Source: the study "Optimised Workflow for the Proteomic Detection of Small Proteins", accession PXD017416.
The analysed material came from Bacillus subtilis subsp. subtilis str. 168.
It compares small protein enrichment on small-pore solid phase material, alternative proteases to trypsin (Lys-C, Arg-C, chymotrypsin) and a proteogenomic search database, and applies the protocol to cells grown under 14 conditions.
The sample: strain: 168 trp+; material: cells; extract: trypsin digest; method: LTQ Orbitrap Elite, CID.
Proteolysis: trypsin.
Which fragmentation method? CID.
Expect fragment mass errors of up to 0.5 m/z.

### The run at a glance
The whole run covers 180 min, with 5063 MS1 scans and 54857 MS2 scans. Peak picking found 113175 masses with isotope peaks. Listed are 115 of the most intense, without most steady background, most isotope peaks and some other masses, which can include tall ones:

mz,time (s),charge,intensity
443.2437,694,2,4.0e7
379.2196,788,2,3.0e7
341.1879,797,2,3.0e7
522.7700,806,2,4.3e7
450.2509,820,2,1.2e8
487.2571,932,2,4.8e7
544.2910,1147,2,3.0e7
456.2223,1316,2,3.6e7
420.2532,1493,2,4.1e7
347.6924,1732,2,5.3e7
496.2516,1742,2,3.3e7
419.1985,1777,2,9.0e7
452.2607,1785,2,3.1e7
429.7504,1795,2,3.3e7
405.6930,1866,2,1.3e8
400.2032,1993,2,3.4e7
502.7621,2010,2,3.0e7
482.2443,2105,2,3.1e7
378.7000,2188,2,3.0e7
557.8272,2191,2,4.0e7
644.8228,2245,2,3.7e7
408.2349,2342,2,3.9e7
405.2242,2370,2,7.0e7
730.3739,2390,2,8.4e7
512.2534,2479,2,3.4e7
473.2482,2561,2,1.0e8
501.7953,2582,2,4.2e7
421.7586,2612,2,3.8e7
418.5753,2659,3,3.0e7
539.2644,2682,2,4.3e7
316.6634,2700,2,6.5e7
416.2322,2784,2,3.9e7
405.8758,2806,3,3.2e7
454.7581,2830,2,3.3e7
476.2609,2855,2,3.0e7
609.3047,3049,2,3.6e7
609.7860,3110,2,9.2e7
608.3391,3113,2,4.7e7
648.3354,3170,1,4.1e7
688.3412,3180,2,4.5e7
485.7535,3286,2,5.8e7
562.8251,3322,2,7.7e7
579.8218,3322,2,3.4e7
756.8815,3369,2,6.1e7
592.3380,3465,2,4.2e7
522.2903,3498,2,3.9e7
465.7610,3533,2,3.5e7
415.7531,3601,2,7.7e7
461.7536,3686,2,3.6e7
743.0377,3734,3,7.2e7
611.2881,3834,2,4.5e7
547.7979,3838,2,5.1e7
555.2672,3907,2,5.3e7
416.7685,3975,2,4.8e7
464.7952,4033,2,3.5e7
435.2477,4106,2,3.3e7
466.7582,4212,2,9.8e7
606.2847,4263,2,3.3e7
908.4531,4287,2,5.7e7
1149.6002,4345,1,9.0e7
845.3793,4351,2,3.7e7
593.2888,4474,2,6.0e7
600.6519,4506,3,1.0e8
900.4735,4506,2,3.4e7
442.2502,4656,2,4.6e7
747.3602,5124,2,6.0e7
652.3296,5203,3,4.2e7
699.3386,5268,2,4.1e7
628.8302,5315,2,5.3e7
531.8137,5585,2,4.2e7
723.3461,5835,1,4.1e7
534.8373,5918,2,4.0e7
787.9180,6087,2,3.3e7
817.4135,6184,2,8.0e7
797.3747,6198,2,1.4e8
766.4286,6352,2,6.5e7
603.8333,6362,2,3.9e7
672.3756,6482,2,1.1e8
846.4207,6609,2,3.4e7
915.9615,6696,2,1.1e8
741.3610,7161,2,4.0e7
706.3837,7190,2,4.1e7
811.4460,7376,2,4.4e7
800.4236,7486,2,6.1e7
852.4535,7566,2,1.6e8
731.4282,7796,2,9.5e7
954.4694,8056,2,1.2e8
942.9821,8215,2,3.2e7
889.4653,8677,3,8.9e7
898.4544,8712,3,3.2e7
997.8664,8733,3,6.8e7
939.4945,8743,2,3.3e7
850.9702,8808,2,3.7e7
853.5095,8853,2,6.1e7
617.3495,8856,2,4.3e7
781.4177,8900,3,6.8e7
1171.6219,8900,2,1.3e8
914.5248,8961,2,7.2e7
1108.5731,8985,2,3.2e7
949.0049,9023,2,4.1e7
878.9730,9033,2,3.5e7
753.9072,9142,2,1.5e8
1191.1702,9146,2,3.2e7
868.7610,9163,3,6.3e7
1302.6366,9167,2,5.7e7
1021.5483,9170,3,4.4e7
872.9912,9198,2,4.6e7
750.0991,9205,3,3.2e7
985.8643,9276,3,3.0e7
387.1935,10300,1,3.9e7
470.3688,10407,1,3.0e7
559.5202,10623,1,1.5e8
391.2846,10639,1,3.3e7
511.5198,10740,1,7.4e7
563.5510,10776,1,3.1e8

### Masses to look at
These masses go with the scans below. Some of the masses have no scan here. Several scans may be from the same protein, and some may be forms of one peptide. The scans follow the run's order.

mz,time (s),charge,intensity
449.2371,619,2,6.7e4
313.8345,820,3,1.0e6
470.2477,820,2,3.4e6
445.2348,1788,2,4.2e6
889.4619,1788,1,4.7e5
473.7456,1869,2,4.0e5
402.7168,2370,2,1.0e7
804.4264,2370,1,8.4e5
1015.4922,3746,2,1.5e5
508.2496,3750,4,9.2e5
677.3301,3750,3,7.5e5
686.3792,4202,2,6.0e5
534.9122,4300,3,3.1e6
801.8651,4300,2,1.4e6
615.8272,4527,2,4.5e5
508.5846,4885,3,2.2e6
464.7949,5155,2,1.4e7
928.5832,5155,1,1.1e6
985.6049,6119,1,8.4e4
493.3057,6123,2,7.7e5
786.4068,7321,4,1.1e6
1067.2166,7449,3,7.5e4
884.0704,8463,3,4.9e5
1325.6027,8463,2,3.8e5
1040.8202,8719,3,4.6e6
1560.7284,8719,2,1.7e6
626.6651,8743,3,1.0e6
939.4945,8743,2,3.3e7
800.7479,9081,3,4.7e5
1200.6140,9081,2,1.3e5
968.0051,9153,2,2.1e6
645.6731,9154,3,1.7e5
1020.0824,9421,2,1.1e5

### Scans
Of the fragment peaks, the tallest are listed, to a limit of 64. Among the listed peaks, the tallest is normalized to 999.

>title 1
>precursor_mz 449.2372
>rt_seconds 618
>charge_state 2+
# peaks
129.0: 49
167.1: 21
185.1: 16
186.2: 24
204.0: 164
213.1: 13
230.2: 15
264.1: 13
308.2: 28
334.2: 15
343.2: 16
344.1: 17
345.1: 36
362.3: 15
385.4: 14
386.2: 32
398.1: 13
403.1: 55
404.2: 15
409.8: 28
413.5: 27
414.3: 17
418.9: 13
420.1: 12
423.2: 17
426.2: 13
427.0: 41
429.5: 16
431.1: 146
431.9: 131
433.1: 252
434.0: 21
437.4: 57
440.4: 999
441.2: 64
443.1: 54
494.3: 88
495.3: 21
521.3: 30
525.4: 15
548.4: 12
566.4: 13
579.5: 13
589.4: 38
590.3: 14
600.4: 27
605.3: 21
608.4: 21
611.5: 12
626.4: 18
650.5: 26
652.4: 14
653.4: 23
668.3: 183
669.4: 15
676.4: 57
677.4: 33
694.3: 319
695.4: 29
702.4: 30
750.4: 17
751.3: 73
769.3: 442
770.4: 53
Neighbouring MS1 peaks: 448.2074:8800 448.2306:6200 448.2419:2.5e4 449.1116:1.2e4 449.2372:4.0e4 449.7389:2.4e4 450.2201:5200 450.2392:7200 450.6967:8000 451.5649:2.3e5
Top candidate: KTFTTN[+0.9840]GK
Estimated confidence: very high, 99%
Other possibilities: none close
From: Aconitate hydratase A (citB, P09339)
Fragment ions: 129.0 = y1-H2O; 186.2 = y2-H2O; 204.0 = y2; 403.1 = y4-NH3; 404.2 = y4-NH3 M+1; 440.4 = prec-H2O²⁺; 521.3 = y5; 668.3 = y6; 669.4 = y6 M+1; 676.4 = b6-H2O; 694.3 = b6; 695.4 = b6 M+1; 769.3 = y7; 770.4 = y7 M+1

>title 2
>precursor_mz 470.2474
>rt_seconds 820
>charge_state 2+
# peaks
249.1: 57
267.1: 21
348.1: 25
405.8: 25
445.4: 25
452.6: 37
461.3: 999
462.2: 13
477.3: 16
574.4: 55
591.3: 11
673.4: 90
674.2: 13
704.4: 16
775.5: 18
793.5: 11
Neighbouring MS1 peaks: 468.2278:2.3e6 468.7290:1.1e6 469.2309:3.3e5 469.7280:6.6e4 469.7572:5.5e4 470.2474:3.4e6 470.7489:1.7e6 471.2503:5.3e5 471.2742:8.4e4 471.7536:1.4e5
Top candidate: EHVENLAK
Estimated confidence: very high, 99%
Other possibilities: none close
From: Aconitate hydratase A (citB, P09339)
Fragment ions: 249.1 = b2-H2O; 267.1 = b2; 348.1 = b3-H2O; 405.8 = y7²⁺; 445.4 = y4; 461.3 = prec-H2O²⁺; 477.3 = b4-H2O; 574.4 = y5; 591.3 = b5-H2O; 673.4 = y6; 674.2 = y6 M+1; 704.4 = b6-H2O

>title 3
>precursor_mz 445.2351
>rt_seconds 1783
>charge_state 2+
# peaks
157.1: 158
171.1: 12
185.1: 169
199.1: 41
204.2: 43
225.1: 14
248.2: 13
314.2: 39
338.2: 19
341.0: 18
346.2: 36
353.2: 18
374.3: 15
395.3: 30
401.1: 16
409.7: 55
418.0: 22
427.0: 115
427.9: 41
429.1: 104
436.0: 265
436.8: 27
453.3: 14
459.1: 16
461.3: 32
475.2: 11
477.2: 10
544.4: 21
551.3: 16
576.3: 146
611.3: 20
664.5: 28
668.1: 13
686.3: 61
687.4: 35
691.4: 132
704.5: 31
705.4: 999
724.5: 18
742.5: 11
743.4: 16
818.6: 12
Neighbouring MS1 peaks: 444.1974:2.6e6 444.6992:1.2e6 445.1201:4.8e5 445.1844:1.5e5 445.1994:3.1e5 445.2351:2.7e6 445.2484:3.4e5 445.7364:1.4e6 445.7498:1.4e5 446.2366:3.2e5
Top candidate: ALEDSGIGK
Estimated confidence: very high, 99%
Other possibilities: none close
From: Aconitate hydratase A (citB, P09339)
Fragment ions: 157.1 = a2; 185.1 = b2; 204.2 = y2; 314.2 = b3; 409.7 = y8²⁺; 429.1 = b4; 436.0 = prec-H2O²⁺; 461.3 = y5; 576.3 = y6; 686.3 = b7; 705.4 = y7

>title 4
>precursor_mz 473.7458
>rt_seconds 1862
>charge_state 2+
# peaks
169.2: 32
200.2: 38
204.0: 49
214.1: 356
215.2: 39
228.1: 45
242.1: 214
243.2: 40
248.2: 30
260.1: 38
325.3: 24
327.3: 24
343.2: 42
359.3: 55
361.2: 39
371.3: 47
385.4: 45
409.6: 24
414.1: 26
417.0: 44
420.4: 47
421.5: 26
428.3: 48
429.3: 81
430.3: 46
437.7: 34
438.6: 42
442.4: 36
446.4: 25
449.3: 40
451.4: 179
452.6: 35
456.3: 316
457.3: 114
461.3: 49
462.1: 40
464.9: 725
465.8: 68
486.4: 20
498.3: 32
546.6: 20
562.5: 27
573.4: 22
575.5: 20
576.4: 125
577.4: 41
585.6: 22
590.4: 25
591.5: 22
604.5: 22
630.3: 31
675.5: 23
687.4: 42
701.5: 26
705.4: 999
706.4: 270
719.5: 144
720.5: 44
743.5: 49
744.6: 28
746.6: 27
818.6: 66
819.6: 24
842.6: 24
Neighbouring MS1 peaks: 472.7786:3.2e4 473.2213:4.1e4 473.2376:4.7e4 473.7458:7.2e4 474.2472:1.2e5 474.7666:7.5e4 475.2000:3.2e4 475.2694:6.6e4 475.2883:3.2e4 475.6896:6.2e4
Relative to scan 3, the neutral mass is about 57.02 Da heavier. Shared peaks include scan 3's y2, y5, y6 and y7. Shifted by that mass: scan 3's b2 to 242.1, b3 to 371.3, b4 to 486.4, b7 to 743.5.
Top candidate: [+57.0215]-ALEDSGIGK
Estimated confidence: high, 85%
Other possibilities: none close
From: Aconitate hydratase A (citB, P09339)
Fragment ions: 204.0 = y2; 214.1 = a2; 242.1 = b2; 343.2 = a3; 371.3 = b3; 461.3 = y5; 464.9 = prec-H2O²⁺; 486.4 = b4; 573.4 = b5; 576.4 = y6; 577.4 = y6 M+1; 630.3 = b6; 687.4 = y7-H2O; 705.4 = y7; 706.4 = y7 M+1; 743.5 = b7; 744.6 = b7 M+1; 818.6 = y8; 819.6 = y8 M+1

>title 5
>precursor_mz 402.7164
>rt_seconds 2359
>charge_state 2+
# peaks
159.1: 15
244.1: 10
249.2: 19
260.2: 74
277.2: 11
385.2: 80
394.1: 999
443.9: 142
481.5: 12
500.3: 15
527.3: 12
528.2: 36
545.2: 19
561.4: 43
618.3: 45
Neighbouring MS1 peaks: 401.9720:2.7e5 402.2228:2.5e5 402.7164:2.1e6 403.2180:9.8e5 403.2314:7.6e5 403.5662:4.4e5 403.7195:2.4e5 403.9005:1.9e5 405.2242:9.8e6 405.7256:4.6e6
Top candidate: WGTAELK
Estimated confidence: very high, 98%
Other possibilities: none close
From: Aconitate hydratase A (citB, P09339)
Fragment ions: 244.1 = b2; 260.2 = y2; 394.1 = prec-H2O²⁺; 528.2 = b5-NH3; 545.2 = b5; 561.4 = y5; 618.3 = y6

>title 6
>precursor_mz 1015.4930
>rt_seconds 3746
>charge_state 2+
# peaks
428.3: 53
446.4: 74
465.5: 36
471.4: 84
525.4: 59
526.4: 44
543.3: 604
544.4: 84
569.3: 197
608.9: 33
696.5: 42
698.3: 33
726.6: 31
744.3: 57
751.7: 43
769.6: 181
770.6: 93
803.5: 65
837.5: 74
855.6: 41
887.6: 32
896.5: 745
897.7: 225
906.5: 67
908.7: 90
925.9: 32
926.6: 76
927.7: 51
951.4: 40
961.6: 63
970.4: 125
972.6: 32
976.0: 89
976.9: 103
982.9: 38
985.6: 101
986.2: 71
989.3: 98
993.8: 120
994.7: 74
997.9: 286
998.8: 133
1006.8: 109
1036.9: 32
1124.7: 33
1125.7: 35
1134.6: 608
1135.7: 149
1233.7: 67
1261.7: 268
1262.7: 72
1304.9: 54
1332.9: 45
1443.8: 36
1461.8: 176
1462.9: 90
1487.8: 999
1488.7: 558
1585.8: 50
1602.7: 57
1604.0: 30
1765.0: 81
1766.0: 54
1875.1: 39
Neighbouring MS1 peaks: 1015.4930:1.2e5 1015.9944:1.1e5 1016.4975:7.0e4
Top candidate: LTGRDPEHIDVVEAYC[+57.0215]R
Estimated confidence: very high, 99%
Other possibilities: none close
From: Aconitate hydratase A (citB, P09339)
Fragment ions: 428.3 = b4; 525.4 = b5-H2O; 543.3 = b5; 544.4 = b5 M+1; 569.3 = y4; 698.3 = y5; 769.6 = b7; 770.6 = b7 M+1; 896.5 = y7; 897.7 = y7 M+1; 906.5 = b8; 908.7 = y15²⁺; 1006.8 = prec-H2O²⁺; 1124.7 = y9; 1134.6 = b10; 1135.7 = b10 M+1; 1233.7 = b11; 1261.7 = y10; 1262.7 = y10 M+1; 1304.9 = a12; 1332.9 = b12; 1443.8 = b13-H2O; 1461.8 = b13; 1462.9 = b13 M+1; 1487.8 = y12; 1488.7 = y12 M+1; 1585.8 = y13-NH3; 1602.7 = y13

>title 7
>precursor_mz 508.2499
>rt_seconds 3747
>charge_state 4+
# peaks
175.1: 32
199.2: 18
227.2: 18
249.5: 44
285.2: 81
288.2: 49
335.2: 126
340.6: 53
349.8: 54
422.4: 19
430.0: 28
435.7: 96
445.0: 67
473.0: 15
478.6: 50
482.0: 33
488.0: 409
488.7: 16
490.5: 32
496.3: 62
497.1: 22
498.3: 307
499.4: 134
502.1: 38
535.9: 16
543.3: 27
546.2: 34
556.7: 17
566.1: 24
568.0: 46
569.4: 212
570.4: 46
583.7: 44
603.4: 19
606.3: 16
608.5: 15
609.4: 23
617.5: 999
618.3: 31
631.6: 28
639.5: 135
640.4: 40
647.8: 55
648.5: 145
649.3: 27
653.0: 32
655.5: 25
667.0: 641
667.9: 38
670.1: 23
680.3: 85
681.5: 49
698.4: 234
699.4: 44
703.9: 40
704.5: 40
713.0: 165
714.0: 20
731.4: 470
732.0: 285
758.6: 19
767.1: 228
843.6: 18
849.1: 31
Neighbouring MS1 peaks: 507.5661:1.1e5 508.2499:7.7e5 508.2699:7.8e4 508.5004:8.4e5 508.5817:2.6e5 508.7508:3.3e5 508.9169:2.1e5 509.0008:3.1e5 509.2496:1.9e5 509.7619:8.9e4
The same neutral mass as scan 6, at another charge and at about the same time. Recurring here: that scan's b5, y4 and y5.
Top candidate: LTGRDPEHIDVVEAYC[+57.0215]R
Estimated confidence: very high, 99%
Other possibilities: none close
From: Aconitate hydratase A (citB, P09339)
Fragment ions: 175.1 = y1; 285.2 = y4²⁺; 335.2 = y2; 488.0 = b13³⁺; 498.3 = y3; 499.4 = y3 M+1; 543.3 = b5; 568.0 = b10²⁺; 569.4 = y4; 570.4 = y4 M+1; 617.5 = b11²⁺; 667.0 = b12²⁺; 680.3 = y5-H2O; 681.5 = y5-H2O M+1; 698.4 = y5; 699.4 = y5 M+1; 731.4 = b13²⁺; 767.1 = b14²⁺

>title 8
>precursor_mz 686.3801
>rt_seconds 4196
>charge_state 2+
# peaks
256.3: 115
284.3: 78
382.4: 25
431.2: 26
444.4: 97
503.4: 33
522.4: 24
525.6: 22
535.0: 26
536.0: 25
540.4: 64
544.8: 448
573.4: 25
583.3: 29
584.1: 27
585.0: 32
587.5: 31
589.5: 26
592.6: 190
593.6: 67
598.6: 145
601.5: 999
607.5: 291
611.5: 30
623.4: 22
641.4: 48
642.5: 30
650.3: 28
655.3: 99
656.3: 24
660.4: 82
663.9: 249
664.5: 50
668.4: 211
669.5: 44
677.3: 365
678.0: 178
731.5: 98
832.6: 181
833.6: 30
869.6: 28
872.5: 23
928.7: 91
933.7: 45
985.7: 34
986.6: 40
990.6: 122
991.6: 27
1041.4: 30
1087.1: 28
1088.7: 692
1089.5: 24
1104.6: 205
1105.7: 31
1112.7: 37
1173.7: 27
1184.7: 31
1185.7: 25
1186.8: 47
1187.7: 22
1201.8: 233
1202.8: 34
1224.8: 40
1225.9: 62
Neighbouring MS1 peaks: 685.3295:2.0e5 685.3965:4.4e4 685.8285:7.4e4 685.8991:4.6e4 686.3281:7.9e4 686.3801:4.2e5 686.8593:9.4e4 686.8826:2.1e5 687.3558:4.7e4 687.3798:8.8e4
Top candidate: [+57.0215]-LPNGTTATDLALK
Estimated confidence: high, 90%
Other possibilities: none close
From: Aconitate hydratase A (citB, P09339)
Fragment ions: 382.4 = b3; 444.4 = y4; 522.4 = b5-H2O; 540.4 = b5; 592.6 = y12-H2O²⁺; 601.5 = y12²⁺; 623.4 = b6-H2O; 641.4 = b6; 660.4 = y6; 677.3 = prec-H2O²⁺; 731.5 = y7; 832.6 = y8; 833.6 = y8 M+1; 928.7 = b9; 933.7 = y9; 990.6 = y10; 991.6 = y10 M+1; 1104.6 = y11; 1105.7 = y11 M+1; 1112.7 = b11; 1184.7 = y12-NH3; 1185.7 = y12-NH3 M+1; 1201.8 = y12; 1202.8 = y12 M+1

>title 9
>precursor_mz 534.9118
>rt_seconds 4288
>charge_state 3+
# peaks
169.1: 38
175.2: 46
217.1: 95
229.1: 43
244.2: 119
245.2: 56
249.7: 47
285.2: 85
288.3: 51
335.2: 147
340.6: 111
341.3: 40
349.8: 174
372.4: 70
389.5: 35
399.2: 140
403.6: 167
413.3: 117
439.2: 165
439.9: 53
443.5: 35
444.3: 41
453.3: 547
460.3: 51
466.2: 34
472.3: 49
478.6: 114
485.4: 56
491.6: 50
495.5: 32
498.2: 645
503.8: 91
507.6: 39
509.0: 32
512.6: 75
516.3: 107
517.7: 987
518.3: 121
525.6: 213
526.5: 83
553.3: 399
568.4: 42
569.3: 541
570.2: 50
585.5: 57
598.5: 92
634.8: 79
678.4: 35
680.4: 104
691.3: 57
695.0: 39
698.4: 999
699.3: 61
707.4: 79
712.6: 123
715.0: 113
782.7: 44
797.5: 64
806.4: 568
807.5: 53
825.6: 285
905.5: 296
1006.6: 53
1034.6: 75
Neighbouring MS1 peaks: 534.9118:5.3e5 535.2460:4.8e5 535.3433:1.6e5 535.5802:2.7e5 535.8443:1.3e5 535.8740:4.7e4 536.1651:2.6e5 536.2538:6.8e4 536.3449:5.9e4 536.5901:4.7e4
Compared with scan 7, the neutral mass is about 427.26 Da lighter. Recurring here: that scan's y1, y2, y3, y4, y4²⁺ and y5. Moved by the same mass, divided by the ion's charge: scan 7's b11²⁺ to 403.6 (b7²⁺ here), b12²⁺ to 453.3 (b8²⁺ here), b13²⁺ to 517.7 (b9²⁺ here), b14²⁺ to 553.3 (b10²⁺ here).
Top candidate: DPEHIDVVEAYC[+57.0215]R
Estimated confidence: very high, 99%
Other possibilities: none close
From: Aconitate hydratase A (citB, P09339)
Fragment ions: 175.2 = y1; 249.7 = y3²⁺; 285.2 = y4²⁺; 335.2 = y2; 349.8 = y5²⁺; 399.2 = y6²⁺; 403.6 = b7²⁺; 444.3 = b8-H2O²⁺; 453.3 = b8²⁺; 498.2 = y3; 517.7 = b9²⁺; 553.3 = b10²⁺; 569.3 = y4; 570.2 = y4 M+1; 634.8 = b11²⁺; 698.4 = y5; 699.3 = y5 M+1; 707.4 = b6; 715.0 = b12²⁺; 797.5 = y6; 806.4 = b7; 807.5 = b7 M+1; 905.5 = b8; 1034.6 = b9

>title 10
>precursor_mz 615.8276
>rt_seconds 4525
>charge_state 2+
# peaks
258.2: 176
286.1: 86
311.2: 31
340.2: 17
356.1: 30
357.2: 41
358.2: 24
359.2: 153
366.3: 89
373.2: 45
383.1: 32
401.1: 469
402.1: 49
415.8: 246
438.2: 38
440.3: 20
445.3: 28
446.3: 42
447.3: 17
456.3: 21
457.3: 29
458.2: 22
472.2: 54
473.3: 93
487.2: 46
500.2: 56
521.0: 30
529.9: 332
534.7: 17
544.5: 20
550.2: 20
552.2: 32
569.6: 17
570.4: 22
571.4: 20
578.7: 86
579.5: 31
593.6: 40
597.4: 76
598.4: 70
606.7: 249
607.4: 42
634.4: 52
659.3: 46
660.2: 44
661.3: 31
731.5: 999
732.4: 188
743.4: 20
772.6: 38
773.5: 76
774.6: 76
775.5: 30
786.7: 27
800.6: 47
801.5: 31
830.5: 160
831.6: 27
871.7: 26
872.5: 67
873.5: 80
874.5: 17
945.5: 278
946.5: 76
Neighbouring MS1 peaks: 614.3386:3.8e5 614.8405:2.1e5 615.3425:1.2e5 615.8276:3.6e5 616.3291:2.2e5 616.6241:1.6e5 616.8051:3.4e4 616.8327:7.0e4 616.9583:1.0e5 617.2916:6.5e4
Top candidate: [+57.0215]-DIDVPFKPSR
Estimated confidence: moderate, 80%
Other possibilities: D[+57.0215]IDVPFKPSR [very low, 10%]
The doubt is over which residue is modified.
From: Aconitate hydratase A (citB, P09339)
Fragment ions (best match): 258.2 = a2; 286.1 = b2; 359.2 = y3; 366.3 = y6²⁺; 373.2 = a3; 383.1 = b3-H2O; 401.1 = b3; 402.1 = b3 M+1; 415.8 = y7²⁺; 472.2 = a4; 473.3 = y8²⁺; 500.2 = b4; 529.9 = y9²⁺; 597.4 = b5; 606.7 = prec-H2O²⁺; 634.4 = y5; 731.5 = y6; 732.4 = y6 M+1; 830.5 = y7; 831.6 = y7 M+1; 872.5 = b7; 945.5 = y8; 946.5 = y8 M+1

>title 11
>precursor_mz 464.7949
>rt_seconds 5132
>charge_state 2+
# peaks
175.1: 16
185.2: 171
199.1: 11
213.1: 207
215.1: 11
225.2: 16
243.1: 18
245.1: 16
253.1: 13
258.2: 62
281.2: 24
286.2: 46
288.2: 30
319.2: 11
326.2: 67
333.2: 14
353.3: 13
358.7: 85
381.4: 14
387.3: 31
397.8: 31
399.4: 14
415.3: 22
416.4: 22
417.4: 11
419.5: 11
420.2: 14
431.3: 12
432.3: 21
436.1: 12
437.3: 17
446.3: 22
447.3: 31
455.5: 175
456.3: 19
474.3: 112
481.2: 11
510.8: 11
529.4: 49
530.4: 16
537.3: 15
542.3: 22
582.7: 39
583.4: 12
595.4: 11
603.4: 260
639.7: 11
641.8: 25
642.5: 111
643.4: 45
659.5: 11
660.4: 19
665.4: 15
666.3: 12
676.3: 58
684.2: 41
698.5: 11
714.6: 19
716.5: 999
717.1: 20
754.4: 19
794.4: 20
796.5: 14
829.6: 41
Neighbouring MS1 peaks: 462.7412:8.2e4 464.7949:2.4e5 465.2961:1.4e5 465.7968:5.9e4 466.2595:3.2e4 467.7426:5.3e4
Top candidate: VLLESVLR
Estimated confidence: very high, 99%
Other possibilities: none close
From: Aconitate hydratase A (citB, P09339)
Fragment ions: 185.2 = a2; 213.1 = b2; 288.2 = y2; 326.2 = b3; 358.7 = y6²⁺; 387.3 = y3; 415.3 = y7²⁺; 474.3 = y4; 542.3 = b5; 603.4 = y5; 716.5 = y6; 829.6 = y7

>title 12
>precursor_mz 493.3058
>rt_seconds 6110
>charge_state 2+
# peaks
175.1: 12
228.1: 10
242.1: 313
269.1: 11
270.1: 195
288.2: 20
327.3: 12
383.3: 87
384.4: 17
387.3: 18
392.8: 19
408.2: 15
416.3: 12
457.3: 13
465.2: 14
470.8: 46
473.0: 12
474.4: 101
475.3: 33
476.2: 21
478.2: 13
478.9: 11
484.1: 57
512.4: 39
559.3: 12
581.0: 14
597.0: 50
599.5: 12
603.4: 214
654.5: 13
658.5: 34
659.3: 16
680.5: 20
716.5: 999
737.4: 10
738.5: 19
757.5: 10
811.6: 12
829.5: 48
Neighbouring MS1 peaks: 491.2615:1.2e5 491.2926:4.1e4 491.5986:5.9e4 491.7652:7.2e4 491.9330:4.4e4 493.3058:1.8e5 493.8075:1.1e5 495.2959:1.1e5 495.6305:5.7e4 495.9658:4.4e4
Against scan 11, the neutral mass is about 57.02 Da heavier. Recurring here: that scan's y2, y4, y5, y6 and y7. Shifted by that mass: that scan's b2 to 270.1, b3 to 383.3.
Top candidate: [+57.0215]-VLLESVLR
Estimated confidence: high, 85%
Other possibilities: none close
From: Aconitate hydratase A (citB, P09339)
Fragment ions: 242.1 = a2; 270.1 = b2; 288.2 = y2; 383.3 = b3; 384.4 = b3 M+1; 474.4 = y4; 475.3 = y4 M+1; 512.4 = b4; 603.4 = y5; 716.5 = y6; 829.5 = y7

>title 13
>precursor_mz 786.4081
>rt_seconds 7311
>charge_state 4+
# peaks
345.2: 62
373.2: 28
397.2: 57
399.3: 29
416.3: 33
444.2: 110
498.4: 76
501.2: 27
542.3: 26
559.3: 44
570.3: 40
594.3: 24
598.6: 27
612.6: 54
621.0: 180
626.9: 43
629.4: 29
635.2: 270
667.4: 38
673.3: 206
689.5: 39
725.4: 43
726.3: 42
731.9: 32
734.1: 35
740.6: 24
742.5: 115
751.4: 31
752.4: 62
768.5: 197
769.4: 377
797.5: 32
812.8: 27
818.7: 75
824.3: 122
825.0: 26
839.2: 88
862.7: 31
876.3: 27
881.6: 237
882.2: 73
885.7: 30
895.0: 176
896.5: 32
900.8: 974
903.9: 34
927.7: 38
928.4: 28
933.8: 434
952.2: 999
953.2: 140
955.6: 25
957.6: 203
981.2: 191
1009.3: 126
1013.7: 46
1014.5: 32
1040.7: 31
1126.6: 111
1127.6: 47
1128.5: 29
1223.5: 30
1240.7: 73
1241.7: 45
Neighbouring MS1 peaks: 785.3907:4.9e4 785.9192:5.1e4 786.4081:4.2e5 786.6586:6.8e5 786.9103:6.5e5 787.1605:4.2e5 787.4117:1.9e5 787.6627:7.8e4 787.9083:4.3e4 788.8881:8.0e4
Top candidate: AMAAVGGDPDKINPEIPVDLVIDHSVQVDK
Estimated confidence: very high, 99%
Other possibilities: none close
From: Aconitate hydratase A (citB, P09339)
Fragment ions: 345.2 = b4; 416.3 = a5; 444.2 = b5; 501.2 = b6; 621.0 = b13²⁺; 626.9 = y11²⁺; 635.2 = y17³⁺; 673.3 = b8; 752.4 = b9-H2O; 824.3 = y22³⁺; 839.2 = y15²⁺ or b17²⁺; 881.6 = y24³⁺; 900.8 = y25³⁺; 933.8 = y26³⁺; 952.2 = y17²⁺; 957.6 = y27³⁺; 981.2 = y28³⁺; 1009.3 = y18²⁺; 1040.7 = y9; 1126.6 = b12; 1127.6 = b12 M+1; 1223.5 = b13-NH3; 1240.7 = b13; 1241.7 = b13 M+1

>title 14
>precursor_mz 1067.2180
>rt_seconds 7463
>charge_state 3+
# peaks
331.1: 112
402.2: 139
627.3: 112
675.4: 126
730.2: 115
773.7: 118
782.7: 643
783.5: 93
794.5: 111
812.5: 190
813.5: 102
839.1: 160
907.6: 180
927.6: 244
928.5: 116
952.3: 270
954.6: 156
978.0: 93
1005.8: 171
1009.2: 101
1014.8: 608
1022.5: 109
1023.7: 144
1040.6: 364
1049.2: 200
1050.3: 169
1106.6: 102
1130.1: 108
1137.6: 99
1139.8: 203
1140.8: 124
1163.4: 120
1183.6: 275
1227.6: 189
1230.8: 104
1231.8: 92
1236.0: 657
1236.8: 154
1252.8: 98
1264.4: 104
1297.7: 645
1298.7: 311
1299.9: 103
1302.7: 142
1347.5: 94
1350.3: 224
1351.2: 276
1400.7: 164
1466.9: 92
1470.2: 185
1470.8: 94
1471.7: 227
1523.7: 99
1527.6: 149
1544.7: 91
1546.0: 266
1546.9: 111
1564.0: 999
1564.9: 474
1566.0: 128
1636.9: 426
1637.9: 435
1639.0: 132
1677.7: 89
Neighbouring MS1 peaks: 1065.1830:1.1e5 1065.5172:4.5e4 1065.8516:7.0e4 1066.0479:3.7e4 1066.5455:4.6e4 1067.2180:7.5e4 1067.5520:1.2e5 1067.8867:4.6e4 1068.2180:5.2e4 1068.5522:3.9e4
Compared with scan 13, this peptide measures about 57.03 Da heavier. Shared peaks include scan 13's y9, y17²⁺ and y18²⁺. Shifted by that mass: that scan's b4 to 402.2, b12 to 1183.6, b13 to 1297.7.
Top candidate: [+57.0215]-AMAAVGGDPDKINPEIPVDLVIDHSVQVDK
Estimated confidence: moderate, 70%
Other possibilities: AM[+57.0215]AAVGGDPDKINPEIPVDLVIDHSVQVDK [very low, 5%]
The doubt is over which residue is modified.
From: Aconitate hydratase A (citB, P09339), if the peptide is right
Fragment ions (best match): 331.1 = b3; 402.2 = b4; 675.4 = y6; 782.7 = y14²⁺; 794.5 = y7-H2O; 812.5 = y7; 813.5 = y7 M+1; 839.1 = y15²⁺; 927.6 = y8; 928.5 = y8 M+1; 952.3 = y17²⁺; 1009.2 = y18²⁺; 1040.6 = y9; 1130.1 = y20²⁺; 1139.8 = y10; 1140.8 = y10 M+1; 1183.6 = b12; 1236.0 = y22²⁺; 1252.8 = y11; 1297.7 = b13; 1298.7 = b13 M+1; 1350.3 = y25²⁺; 1466.9 = y13; 1470.2 = b28²⁺; 1470.8 = y28²⁺; 1523.7 = b15; 1527.6 = b29²⁺ or y29-H2O²⁺; 1546.0 = y14-H2O; 1564.0 = y14; 1564.9 = y14 M+1; 1636.9 = b16; 1637.9 = b16 M+1

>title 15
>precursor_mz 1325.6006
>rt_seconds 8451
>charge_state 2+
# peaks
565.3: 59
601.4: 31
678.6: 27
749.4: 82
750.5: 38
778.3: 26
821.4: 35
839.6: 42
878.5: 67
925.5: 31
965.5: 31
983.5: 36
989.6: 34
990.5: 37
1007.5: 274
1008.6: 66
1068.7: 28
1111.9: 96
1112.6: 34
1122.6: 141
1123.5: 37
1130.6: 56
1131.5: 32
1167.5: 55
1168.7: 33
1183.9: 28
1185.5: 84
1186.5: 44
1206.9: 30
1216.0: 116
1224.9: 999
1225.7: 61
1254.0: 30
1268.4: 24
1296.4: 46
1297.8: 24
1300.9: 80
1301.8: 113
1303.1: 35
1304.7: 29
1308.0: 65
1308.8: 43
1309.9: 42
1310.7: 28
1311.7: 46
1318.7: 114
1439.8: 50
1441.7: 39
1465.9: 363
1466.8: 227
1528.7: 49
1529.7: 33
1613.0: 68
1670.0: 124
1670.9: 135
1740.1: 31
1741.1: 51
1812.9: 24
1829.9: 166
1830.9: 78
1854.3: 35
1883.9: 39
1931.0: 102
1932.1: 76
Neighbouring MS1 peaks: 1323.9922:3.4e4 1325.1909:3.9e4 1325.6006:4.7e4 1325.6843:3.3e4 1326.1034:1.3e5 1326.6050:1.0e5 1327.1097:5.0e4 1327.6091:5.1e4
Top candidate: MAPEYGATC[+57.0215]GFFPVDEEALNYLR
Estimated confidence: very high, 99%
Other possibilities: none close
From: Aconitate hydratase A (citB, P09339)
Fragment ions: 565.3 = y4; 678.6 = y5; 749.4 = y6; 750.5 = y6 M+1; 821.4 = b8; 878.5 = y7; 989.6 = y8-H2O; 990.5 = y8-NH3; 1007.5 = y8; 1008.6 = y8 M+1; 1111.9 = y19²⁺; 1122.6 = y9; 1123.5 = y9 M+1; 1167.5 = b11-H2O; 1185.5 = b11; 1186.5 = b11 M+1; 1224.9 = y21²⁺; 1301.8 = y11-NH3; 1318.7 = y11; 1465.9 = y12; 1466.8 = y12 M+1; 1528.7 = b14; 1529.7 = b14 M+1; 1670.0 = y14; 1670.9 = y14 M+1; 1812.9 = y15-NH3; 1829.9 = y15; 1830.9 = y15 M+1; 1883.9 = b17-H2O; 1931.0 = y16; 1932.1 = y16 M+1

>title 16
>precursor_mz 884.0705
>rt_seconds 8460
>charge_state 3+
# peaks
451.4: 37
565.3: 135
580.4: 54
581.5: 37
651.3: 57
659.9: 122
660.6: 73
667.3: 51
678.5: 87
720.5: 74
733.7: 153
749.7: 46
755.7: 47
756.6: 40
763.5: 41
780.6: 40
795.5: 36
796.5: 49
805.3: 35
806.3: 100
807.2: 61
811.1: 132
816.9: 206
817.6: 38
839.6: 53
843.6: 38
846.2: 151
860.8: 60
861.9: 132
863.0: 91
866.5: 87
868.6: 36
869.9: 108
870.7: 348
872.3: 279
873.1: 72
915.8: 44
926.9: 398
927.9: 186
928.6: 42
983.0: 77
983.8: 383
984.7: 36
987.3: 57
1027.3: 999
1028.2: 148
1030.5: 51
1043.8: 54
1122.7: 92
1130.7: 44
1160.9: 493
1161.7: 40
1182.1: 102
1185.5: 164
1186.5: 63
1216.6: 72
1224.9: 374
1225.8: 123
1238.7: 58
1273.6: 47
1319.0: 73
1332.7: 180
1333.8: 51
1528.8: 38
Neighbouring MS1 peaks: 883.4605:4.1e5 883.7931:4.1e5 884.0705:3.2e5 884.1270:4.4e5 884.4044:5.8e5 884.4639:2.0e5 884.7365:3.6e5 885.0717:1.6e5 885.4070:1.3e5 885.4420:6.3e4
The same neutral mass as scan 15, in a different charge state and at about the same time. Shared peaks include that scan's b11, b14, y4, y5, y6, y9, y11 and y21²⁺.
Top candidate: MAPEYGATC[+57.0215]GFFPVDEEALNYLR
Estimated confidence: very high, 99%
Other possibilities: none close
From: Aconitate hydratase A (citB, P09339)
Fragment ions: 451.4 = y3; 565.3 = y4; 659.9 = y11²⁺; 678.5 = y5; 720.5 = b7; 733.7 = y12²⁺; 749.7 = y6; 915.8 = y15²⁺; 987.3 = b18²⁺; 1043.8 = b19²⁺; 1122.7 = y9; 1182.1 = b21²⁺; 1185.5 = b11; 1186.5 = b11 M+1; 1224.9 = y21²⁺; 1238.7 = b22²⁺; 1319.0 = y11; 1332.7 = b12; 1333.8 = b12 M+1; 1528.8 = b14

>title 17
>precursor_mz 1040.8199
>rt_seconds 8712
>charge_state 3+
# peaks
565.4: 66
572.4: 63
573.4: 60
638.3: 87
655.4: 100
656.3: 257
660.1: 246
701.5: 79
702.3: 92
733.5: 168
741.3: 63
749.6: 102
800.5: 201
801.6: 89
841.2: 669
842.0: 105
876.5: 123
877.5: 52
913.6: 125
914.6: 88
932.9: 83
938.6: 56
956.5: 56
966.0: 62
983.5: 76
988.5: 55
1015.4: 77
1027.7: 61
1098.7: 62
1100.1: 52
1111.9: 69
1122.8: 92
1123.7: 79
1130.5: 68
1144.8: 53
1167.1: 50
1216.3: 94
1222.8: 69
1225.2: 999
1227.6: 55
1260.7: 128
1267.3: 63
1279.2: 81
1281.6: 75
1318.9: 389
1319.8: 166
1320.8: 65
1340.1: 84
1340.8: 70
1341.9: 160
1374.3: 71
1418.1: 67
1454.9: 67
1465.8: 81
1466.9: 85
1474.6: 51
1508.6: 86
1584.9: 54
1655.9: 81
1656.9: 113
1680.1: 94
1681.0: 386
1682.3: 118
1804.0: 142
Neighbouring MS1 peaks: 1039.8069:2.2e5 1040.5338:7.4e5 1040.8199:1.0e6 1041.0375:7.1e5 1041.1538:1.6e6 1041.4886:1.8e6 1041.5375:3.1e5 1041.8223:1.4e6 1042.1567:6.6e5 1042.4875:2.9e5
Against scan 16, the neutral mass is about 470.25 Da heavier. The peaks in common include that scan's y4, y6, y9, y11, y11²⁺ and y12²⁺. Moved by the same mass: scan 16's b11 to 1655.9 (b16 here).
Top candidate: ATIANMAPEYGATC[+57.0215]GFFPVDEEALNYLR
Estimated confidence: high, 90%
Other possibilities: none close
From: Aconitate hydratase A (citB, P09339)
Fragment ions: 565.4 = y4; 655.4 = b7-H2O; 656.3 = b7-NH3; 660.1 = y11²⁺; 733.5 = y12²⁺; 749.6 = y6; 966.0 = y16²⁺; 1111.9 = y19²⁺; 1122.8 = y9; 1123.7 = y9 M+1; 1318.9 = y11; 1319.8 = y11 M+1; 1465.8 = y12; 1508.6 = b15; 1655.9 = b16

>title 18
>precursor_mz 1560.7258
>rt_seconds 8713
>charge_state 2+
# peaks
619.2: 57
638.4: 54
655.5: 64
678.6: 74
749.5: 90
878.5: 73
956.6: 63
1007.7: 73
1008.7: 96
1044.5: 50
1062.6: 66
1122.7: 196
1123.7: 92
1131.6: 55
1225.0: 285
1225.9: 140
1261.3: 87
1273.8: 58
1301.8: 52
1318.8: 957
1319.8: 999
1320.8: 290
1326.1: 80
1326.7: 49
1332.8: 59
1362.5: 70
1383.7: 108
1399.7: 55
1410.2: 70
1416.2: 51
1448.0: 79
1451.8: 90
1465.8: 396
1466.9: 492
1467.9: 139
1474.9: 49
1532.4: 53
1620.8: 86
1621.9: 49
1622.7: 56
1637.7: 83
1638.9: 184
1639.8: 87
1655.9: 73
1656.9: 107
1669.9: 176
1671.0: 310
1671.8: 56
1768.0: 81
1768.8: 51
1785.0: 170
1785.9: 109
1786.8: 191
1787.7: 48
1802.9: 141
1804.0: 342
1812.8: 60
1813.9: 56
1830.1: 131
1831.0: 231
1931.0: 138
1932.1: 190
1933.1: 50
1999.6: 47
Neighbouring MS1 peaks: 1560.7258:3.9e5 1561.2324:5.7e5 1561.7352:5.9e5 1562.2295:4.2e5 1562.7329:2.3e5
Same neutral mass as scan 17, in a different charge state and at about the same time. Recurring here: that scan's b16, y6, y9, y11 and y12.
Top candidate: ATIANMAPEYGATC[+57.0215]GFFPVDEEALNYLR
Estimated confidence: high, 90%
Other possibilities: none close
From: Aconitate hydratase A (citB, P09339)
Fragment ions: 655.5 = b7-H2O; 678.6 = y5; 749.5 = y6; 878.5 = y7; 1007.7 = y8; 1044.5 = b10-H2O; 1062.6 = b10; 1122.7 = y9; 1123.7 = y9 M+1; 1225.0 = y21²⁺; 1273.8 = b13-H2O; 1301.8 = y11-NH3; 1318.8 = y11; 1451.8 = b14; 1465.8 = y12; 1474.9 = y26²⁺; 1637.7 = b16-H2O; 1655.9 = b16; 1669.9 = y14; 1785.0 = b17-H2O; 1785.9 = b17-H2O M+1; 1802.9 = b17; 1812.8 = y15-NH3; 1813.9 = y15-NH3 M+1; 1830.1 = y15; 1931.0 = y16; 1932.1 = y16 M+1

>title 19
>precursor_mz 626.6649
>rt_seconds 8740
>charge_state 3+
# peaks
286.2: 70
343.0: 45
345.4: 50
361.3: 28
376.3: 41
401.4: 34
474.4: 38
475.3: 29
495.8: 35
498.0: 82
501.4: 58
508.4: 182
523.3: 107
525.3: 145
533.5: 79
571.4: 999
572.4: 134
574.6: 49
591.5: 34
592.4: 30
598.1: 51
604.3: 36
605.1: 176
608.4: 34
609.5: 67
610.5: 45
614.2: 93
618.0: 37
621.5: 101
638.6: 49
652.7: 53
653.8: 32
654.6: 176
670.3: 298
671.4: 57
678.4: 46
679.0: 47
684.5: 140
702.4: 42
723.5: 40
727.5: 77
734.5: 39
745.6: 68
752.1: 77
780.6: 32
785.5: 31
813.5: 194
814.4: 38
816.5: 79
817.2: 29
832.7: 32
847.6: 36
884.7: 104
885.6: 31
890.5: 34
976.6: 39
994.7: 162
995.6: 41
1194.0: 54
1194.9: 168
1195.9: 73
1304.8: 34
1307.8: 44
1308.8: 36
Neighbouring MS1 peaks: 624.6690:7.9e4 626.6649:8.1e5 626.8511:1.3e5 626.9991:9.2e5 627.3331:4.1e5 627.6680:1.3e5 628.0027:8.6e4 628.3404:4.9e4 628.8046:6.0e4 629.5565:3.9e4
Top candidate: FVEFFGPGIAELPLADR
Estimated confidence: very high, 99%
Other possibilities: none close
From: Aconitate hydratase A (citB, P09339)
Fragment ions: 361.3 = y3; 376.3 = b3; 474.4 = y4; 498.0 = b9²⁺; 523.3 = b4; 533.5 = b10²⁺; 571.4 = y5; 572.4 = y5 M+1; 598.1 = b11²⁺; 605.1 = y12²⁺; 654.6 = b12²⁺; 670.3 = b5; 671.4 = b5 M+1; 684.5 = y6; 727.5 = b6; 752.1 = y14²⁺; 813.5 = y7; 814.4 = y7 M+1; 816.5 = y15²⁺; 884.7 = y8; 885.6 = y8 M+1; 976.6 = b9-H2O; 994.7 = b9; 995.6 = b9 M+1; 1194.9 = b11; 1195.9 = b11 M+1; 1307.8 = b12; 1308.8 = b12 M+1

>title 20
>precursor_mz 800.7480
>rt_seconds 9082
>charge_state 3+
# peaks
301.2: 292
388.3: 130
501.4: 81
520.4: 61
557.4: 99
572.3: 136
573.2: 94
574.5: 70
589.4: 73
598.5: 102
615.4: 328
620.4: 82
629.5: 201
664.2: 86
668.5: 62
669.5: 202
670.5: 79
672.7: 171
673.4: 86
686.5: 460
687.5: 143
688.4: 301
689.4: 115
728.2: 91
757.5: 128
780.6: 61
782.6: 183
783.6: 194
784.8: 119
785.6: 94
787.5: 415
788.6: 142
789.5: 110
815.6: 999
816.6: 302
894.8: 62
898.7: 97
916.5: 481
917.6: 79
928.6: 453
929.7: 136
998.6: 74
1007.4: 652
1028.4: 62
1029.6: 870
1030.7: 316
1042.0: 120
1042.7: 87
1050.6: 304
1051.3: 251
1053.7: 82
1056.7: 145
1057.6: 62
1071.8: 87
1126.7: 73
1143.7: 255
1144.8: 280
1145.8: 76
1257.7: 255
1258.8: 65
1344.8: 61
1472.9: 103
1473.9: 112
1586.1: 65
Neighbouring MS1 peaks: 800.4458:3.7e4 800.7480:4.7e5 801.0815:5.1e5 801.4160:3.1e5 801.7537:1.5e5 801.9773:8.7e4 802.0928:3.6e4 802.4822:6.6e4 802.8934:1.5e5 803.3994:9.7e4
Top candidate: PQFTDVVEIDLSQIEANLSGPK
Estimated confidence: very high, 99%
Other possibilities: none close
From: Aconitate hydratase A (citB, P09339)
Fragment ions: 301.2 = y3; 388.3 = y4; 501.4 = y5; 572.3 = b5-NH3 or y11²⁺; 589.4 = b5; 615.4 = y6; 629.5 = b11²⁺; 664.2 = b12-H2O²⁺; 668.5 = y7-H2O; 669.5 = y7-NH3; 670.5 = y7-NH3 M+1; 686.5 = y7 or y13²⁺; 688.4 = b6; 689.4 = b6 M+1; 787.5 = b7; 788.6 = b7 M+1; 815.6 = y8; 816.6 = y8 M+1; 916.5 = b8; 917.6 = b8 M+1; 928.6 = y9; 929.7 = y9 M+1; 1007.4 = b18²⁺; 1029.6 = b9; 1030.7 = b9 M+1; 1050.6 = b19²⁺; 1056.7 = y10; 1057.6 = y10 M+1; 1143.7 = y11; 1144.8 = b10; 1145.8 = b10 M+1; 1257.7 = b11; 1258.8 = b11 M+1; 1344.8 = b12; 1472.9 = b13; 1473.9 = b13 M+1

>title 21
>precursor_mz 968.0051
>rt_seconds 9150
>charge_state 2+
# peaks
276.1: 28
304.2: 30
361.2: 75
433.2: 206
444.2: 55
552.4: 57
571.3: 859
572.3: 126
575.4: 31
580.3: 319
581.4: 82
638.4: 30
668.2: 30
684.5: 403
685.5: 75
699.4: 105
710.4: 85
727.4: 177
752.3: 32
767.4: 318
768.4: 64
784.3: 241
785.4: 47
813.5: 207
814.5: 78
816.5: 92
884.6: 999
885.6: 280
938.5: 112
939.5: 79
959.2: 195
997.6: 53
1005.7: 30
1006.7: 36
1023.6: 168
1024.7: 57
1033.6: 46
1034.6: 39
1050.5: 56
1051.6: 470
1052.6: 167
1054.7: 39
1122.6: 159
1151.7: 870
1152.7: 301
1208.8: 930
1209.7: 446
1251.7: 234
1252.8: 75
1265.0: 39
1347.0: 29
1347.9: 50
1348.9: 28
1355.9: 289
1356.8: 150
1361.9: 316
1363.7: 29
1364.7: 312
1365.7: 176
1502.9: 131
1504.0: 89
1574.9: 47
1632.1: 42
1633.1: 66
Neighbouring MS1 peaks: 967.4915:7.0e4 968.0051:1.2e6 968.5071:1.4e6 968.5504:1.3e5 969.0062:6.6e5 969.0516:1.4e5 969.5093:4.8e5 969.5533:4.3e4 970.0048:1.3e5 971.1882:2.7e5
Relative to scan 19, the neutral mass is about 57.02 Da heavier. Shared peaks include that scan's y3, y5, y6, y7, y8 and y15²⁺. Moved by the same mass: scan 19's b3 to 433.2, b4 to 580.3, b5 to 727.4, b6 to 784.3, b9 to 1051.6.
Top candidate: [+57.0215]-FVEFFGPGIAELPLADR
Estimated confidence: moderate, 70%
Other possibilities: none close
From: Aconitate hydratase A (citB, P09339), if the peptide is right
Fragment ions: 276.1 = a2; 304.2 = b2; 361.2 = y3; 433.2 = b3; 552.4 = a4; 571.3 = y5; 572.3 = y5 M+1; 580.3 = b4; 581.4 = b4 M+1; 684.5 = y6; 685.5 = y6 M+1; 699.4 = a5; 710.4 = b5-NH3; 727.4 = b5; 784.3 = b6; 785.4 = b6 M+1; 813.5 = y7; 814.5 = y7 M+1; 816.5 = y15²⁺; 884.6 = y8; 885.6 = y8 M+1; 938.5 = b8; 939.5 = b8 M+1; 959.2 = prec-H2O²⁺; 997.6 = y9; 1023.6 = a9; 1033.6 = b9-H2O; 1051.6 = b9; 1052.6 = b9 M+1; 1054.7 = y10; 1122.6 = b10; 1151.7 = y11; 1152.7 = y11 M+1; 1208.8 = y12; 1209.7 = y12 M+1; 1251.7 = b11; 1252.8 = b11 M+1; 1355.9 = y13; 1356.8 = y13 M+1; 1364.7 = b12; 1365.7 = b12 M+1; 1502.9 = y14; 1504.0 = y14 M+1; 1574.9 = b14

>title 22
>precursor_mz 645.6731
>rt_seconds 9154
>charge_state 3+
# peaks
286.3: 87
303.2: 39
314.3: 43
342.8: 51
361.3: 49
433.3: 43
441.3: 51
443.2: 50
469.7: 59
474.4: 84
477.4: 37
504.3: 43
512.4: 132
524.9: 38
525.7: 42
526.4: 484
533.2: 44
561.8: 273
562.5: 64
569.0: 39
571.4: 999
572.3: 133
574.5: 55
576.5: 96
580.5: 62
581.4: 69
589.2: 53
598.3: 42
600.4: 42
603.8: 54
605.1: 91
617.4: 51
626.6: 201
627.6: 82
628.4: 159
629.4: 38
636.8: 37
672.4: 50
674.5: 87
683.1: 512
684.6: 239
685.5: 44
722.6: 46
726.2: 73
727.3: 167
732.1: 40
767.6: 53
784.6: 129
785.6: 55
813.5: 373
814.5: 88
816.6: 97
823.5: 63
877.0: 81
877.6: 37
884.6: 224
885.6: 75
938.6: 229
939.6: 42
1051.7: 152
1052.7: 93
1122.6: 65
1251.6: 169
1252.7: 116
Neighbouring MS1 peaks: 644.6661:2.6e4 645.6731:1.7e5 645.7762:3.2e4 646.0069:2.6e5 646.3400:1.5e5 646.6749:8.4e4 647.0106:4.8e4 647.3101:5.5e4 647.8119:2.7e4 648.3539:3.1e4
Relative to scan 19, this peptide measures about 57.02 Da heavier. The peaks in common include that scan's y3, y4, y5, y6, y7, y8, y12²⁺ and y15²⁺. Shifted by that mass, divided by the ion's charge: scan 19's b3 to 433.3, b4 to 580.5, b6 to 784.6, b9 to 1051.7, b9²⁺ to 526.4.
Top candidate: [+57.0215]-FVEFFGPGIAELPLADR
Estimated confidence: moderate, 70%
Other possibilities: none close
From: Aconitate hydratase A (citB, P09339), if the peptide is right
Fragment ions: 286.3 = b2-H2O or y5²⁺; 342.8 = y6²⁺; 361.3 = y3; 433.3 = b3; 474.4 = y4; 526.4 = b9²⁺; 561.8 = b10²⁺; 571.4 = y5; 572.3 = y5 M+1; 576.5 = y11²⁺; 580.5 = b4; 605.1 = y12²⁺; 617.4 = b11-H2O²⁺; 626.6 = b11²⁺; 683.1 = b12²⁺; 684.6 = y6; 685.5 = y6 M+1; 784.6 = b6; 785.6 = b6 M+1; 813.5 = y7; 814.5 = y7 M+1; 816.6 = y15²⁺; 823.5 = b15²⁺; 884.6 = y8; 885.6 = y8 M+1; 938.6 = b8; 939.6 = b8 M+1; 1051.7 = b9; 1052.7 = b9 M+1; 1122.6 = b10; 1251.6 = b11; 1252.7 = b11 M+1

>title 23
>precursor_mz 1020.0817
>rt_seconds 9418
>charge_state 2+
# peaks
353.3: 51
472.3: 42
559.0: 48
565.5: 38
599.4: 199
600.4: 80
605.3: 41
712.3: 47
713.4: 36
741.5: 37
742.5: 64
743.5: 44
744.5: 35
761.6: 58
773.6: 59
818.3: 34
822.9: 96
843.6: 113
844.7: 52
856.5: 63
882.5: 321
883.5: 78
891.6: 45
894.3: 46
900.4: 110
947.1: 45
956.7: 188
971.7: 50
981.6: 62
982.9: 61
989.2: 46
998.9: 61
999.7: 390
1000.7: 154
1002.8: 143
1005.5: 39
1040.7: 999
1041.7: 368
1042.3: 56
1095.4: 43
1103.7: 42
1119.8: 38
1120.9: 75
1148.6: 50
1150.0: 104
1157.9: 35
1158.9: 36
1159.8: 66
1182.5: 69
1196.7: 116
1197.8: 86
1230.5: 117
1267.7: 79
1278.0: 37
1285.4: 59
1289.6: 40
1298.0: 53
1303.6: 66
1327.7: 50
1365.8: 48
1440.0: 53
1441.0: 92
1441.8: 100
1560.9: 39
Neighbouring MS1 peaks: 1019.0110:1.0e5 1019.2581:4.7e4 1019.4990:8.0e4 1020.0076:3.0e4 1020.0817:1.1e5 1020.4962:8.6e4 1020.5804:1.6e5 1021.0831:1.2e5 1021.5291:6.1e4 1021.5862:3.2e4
Top candidate: [+26.0157]-VILQDFTGVPAVVDLASLR
Estimated confidence: high, 90%
Other possibilities: none close
From: Aconitate hydratase A (citB, P09339)
Fragment ions: 742.5 = b6; 773.6 = y7; 843.6 = b7; 882.5 = b8-H2O; 971.7 = a9; 981.6 = b9-H2O; 999.7 = b9; 1000.7 = b9 M+1; 1040.7 = y10; 1041.7 = y10 M+1; 1196.7 = y12; 1197.8 = y12 M+1; 1365.8 = b13

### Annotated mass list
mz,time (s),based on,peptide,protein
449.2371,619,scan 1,KTFTTN[+0.9840]GK,citB
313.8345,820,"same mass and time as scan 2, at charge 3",EHVENLAK,citB
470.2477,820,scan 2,EHVENLAK,citB
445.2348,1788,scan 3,ALEDSGIGK,citB
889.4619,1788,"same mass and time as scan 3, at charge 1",ALEDSGIGK,citB
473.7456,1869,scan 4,[+57.0215]-ALEDSGIGK,citB
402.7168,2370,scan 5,WGTAELK,citB
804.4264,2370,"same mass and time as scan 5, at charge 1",WGTAELK,citB
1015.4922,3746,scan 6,LTGRDPEHIDVVEAYC[+57.0215]R,citB
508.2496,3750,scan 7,LTGRDPEHIDVVEAYC[+57.0215]R,citB
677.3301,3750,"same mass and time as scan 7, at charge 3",LTGRDPEHIDVVEAYC[+57.0215]R,citB
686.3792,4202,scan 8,[+57.0215]-LPNGTTATDLALK,citB
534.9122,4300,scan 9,DPEHIDVVEAYC[+57.0215]R,citB
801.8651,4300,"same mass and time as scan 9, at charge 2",DPEHIDVVEAYC[+57.0215]R,citB
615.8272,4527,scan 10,[+57.0215]-DIDVPFKPSR (site uncertain),citB
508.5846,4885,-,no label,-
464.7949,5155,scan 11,VLLESVLR,citB
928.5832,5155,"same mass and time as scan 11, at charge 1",VLLESVLR,citB
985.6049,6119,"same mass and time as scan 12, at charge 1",[+57.0215]-VLLESVLR,citB
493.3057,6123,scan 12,[+57.0215]-VLLESVLR,citB
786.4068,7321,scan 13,AMAAVGGDPDKINPEIPVDLVIDHSVQVDK,citB
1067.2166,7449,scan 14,[+57.0215]-AMAAVGGDPDKINPEIPVDLVIDHSVQVDK (uncertain),"citB, if the peptide is right"
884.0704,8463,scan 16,MAPEYGATC[+57.0215]GFFPVDEEALNYLR,citB
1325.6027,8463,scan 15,MAPEYGATC[+57.0215]GFFPVDEEALNYLR,citB
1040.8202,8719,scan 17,ATIANMAPEYGATC[+57.0215]GFFPVDEEALNYLR,citB
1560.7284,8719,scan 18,ATIANMAPEYGATC[+57.0215]GFFPVDEEALNYLR,citB
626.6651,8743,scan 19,FVEFFGPGIAELPLADR,citB
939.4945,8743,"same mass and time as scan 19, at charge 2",FVEFFGPGIAELPLADR,citB
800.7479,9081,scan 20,PQFTDVVEIDLSQIEANLSGPK,citB
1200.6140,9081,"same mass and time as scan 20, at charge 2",PQFTDVVEIDLSQIEANLSGPK,citB
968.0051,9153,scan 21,[+57.0215]-FVEFFGPGIAELPLADR (uncertain),"citB, if the peptide is right"
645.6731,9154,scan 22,[+57.0215]-FVEFFGPGIAELPLADR (uncertain),"citB, if the peptide is right"
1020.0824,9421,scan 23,[+26.0157]-VILQDFTGVPAVVDLASLR,citB

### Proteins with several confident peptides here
- Scans 1, 2, 3, 4, 5, 6, 7, 8, 9, 10, 11, 12, 13, 15, 16, 17, 18, 19, 20 and 23: 15 peptides of Aconitate hydratase A (citB, P09339). These scans cover residues 17-24, 33-41, 51-58, 68-111, 113-142, 265-277, 291-352 and 365-386 of its 909 residues. Scans 14, 21 and 22 may belong here too.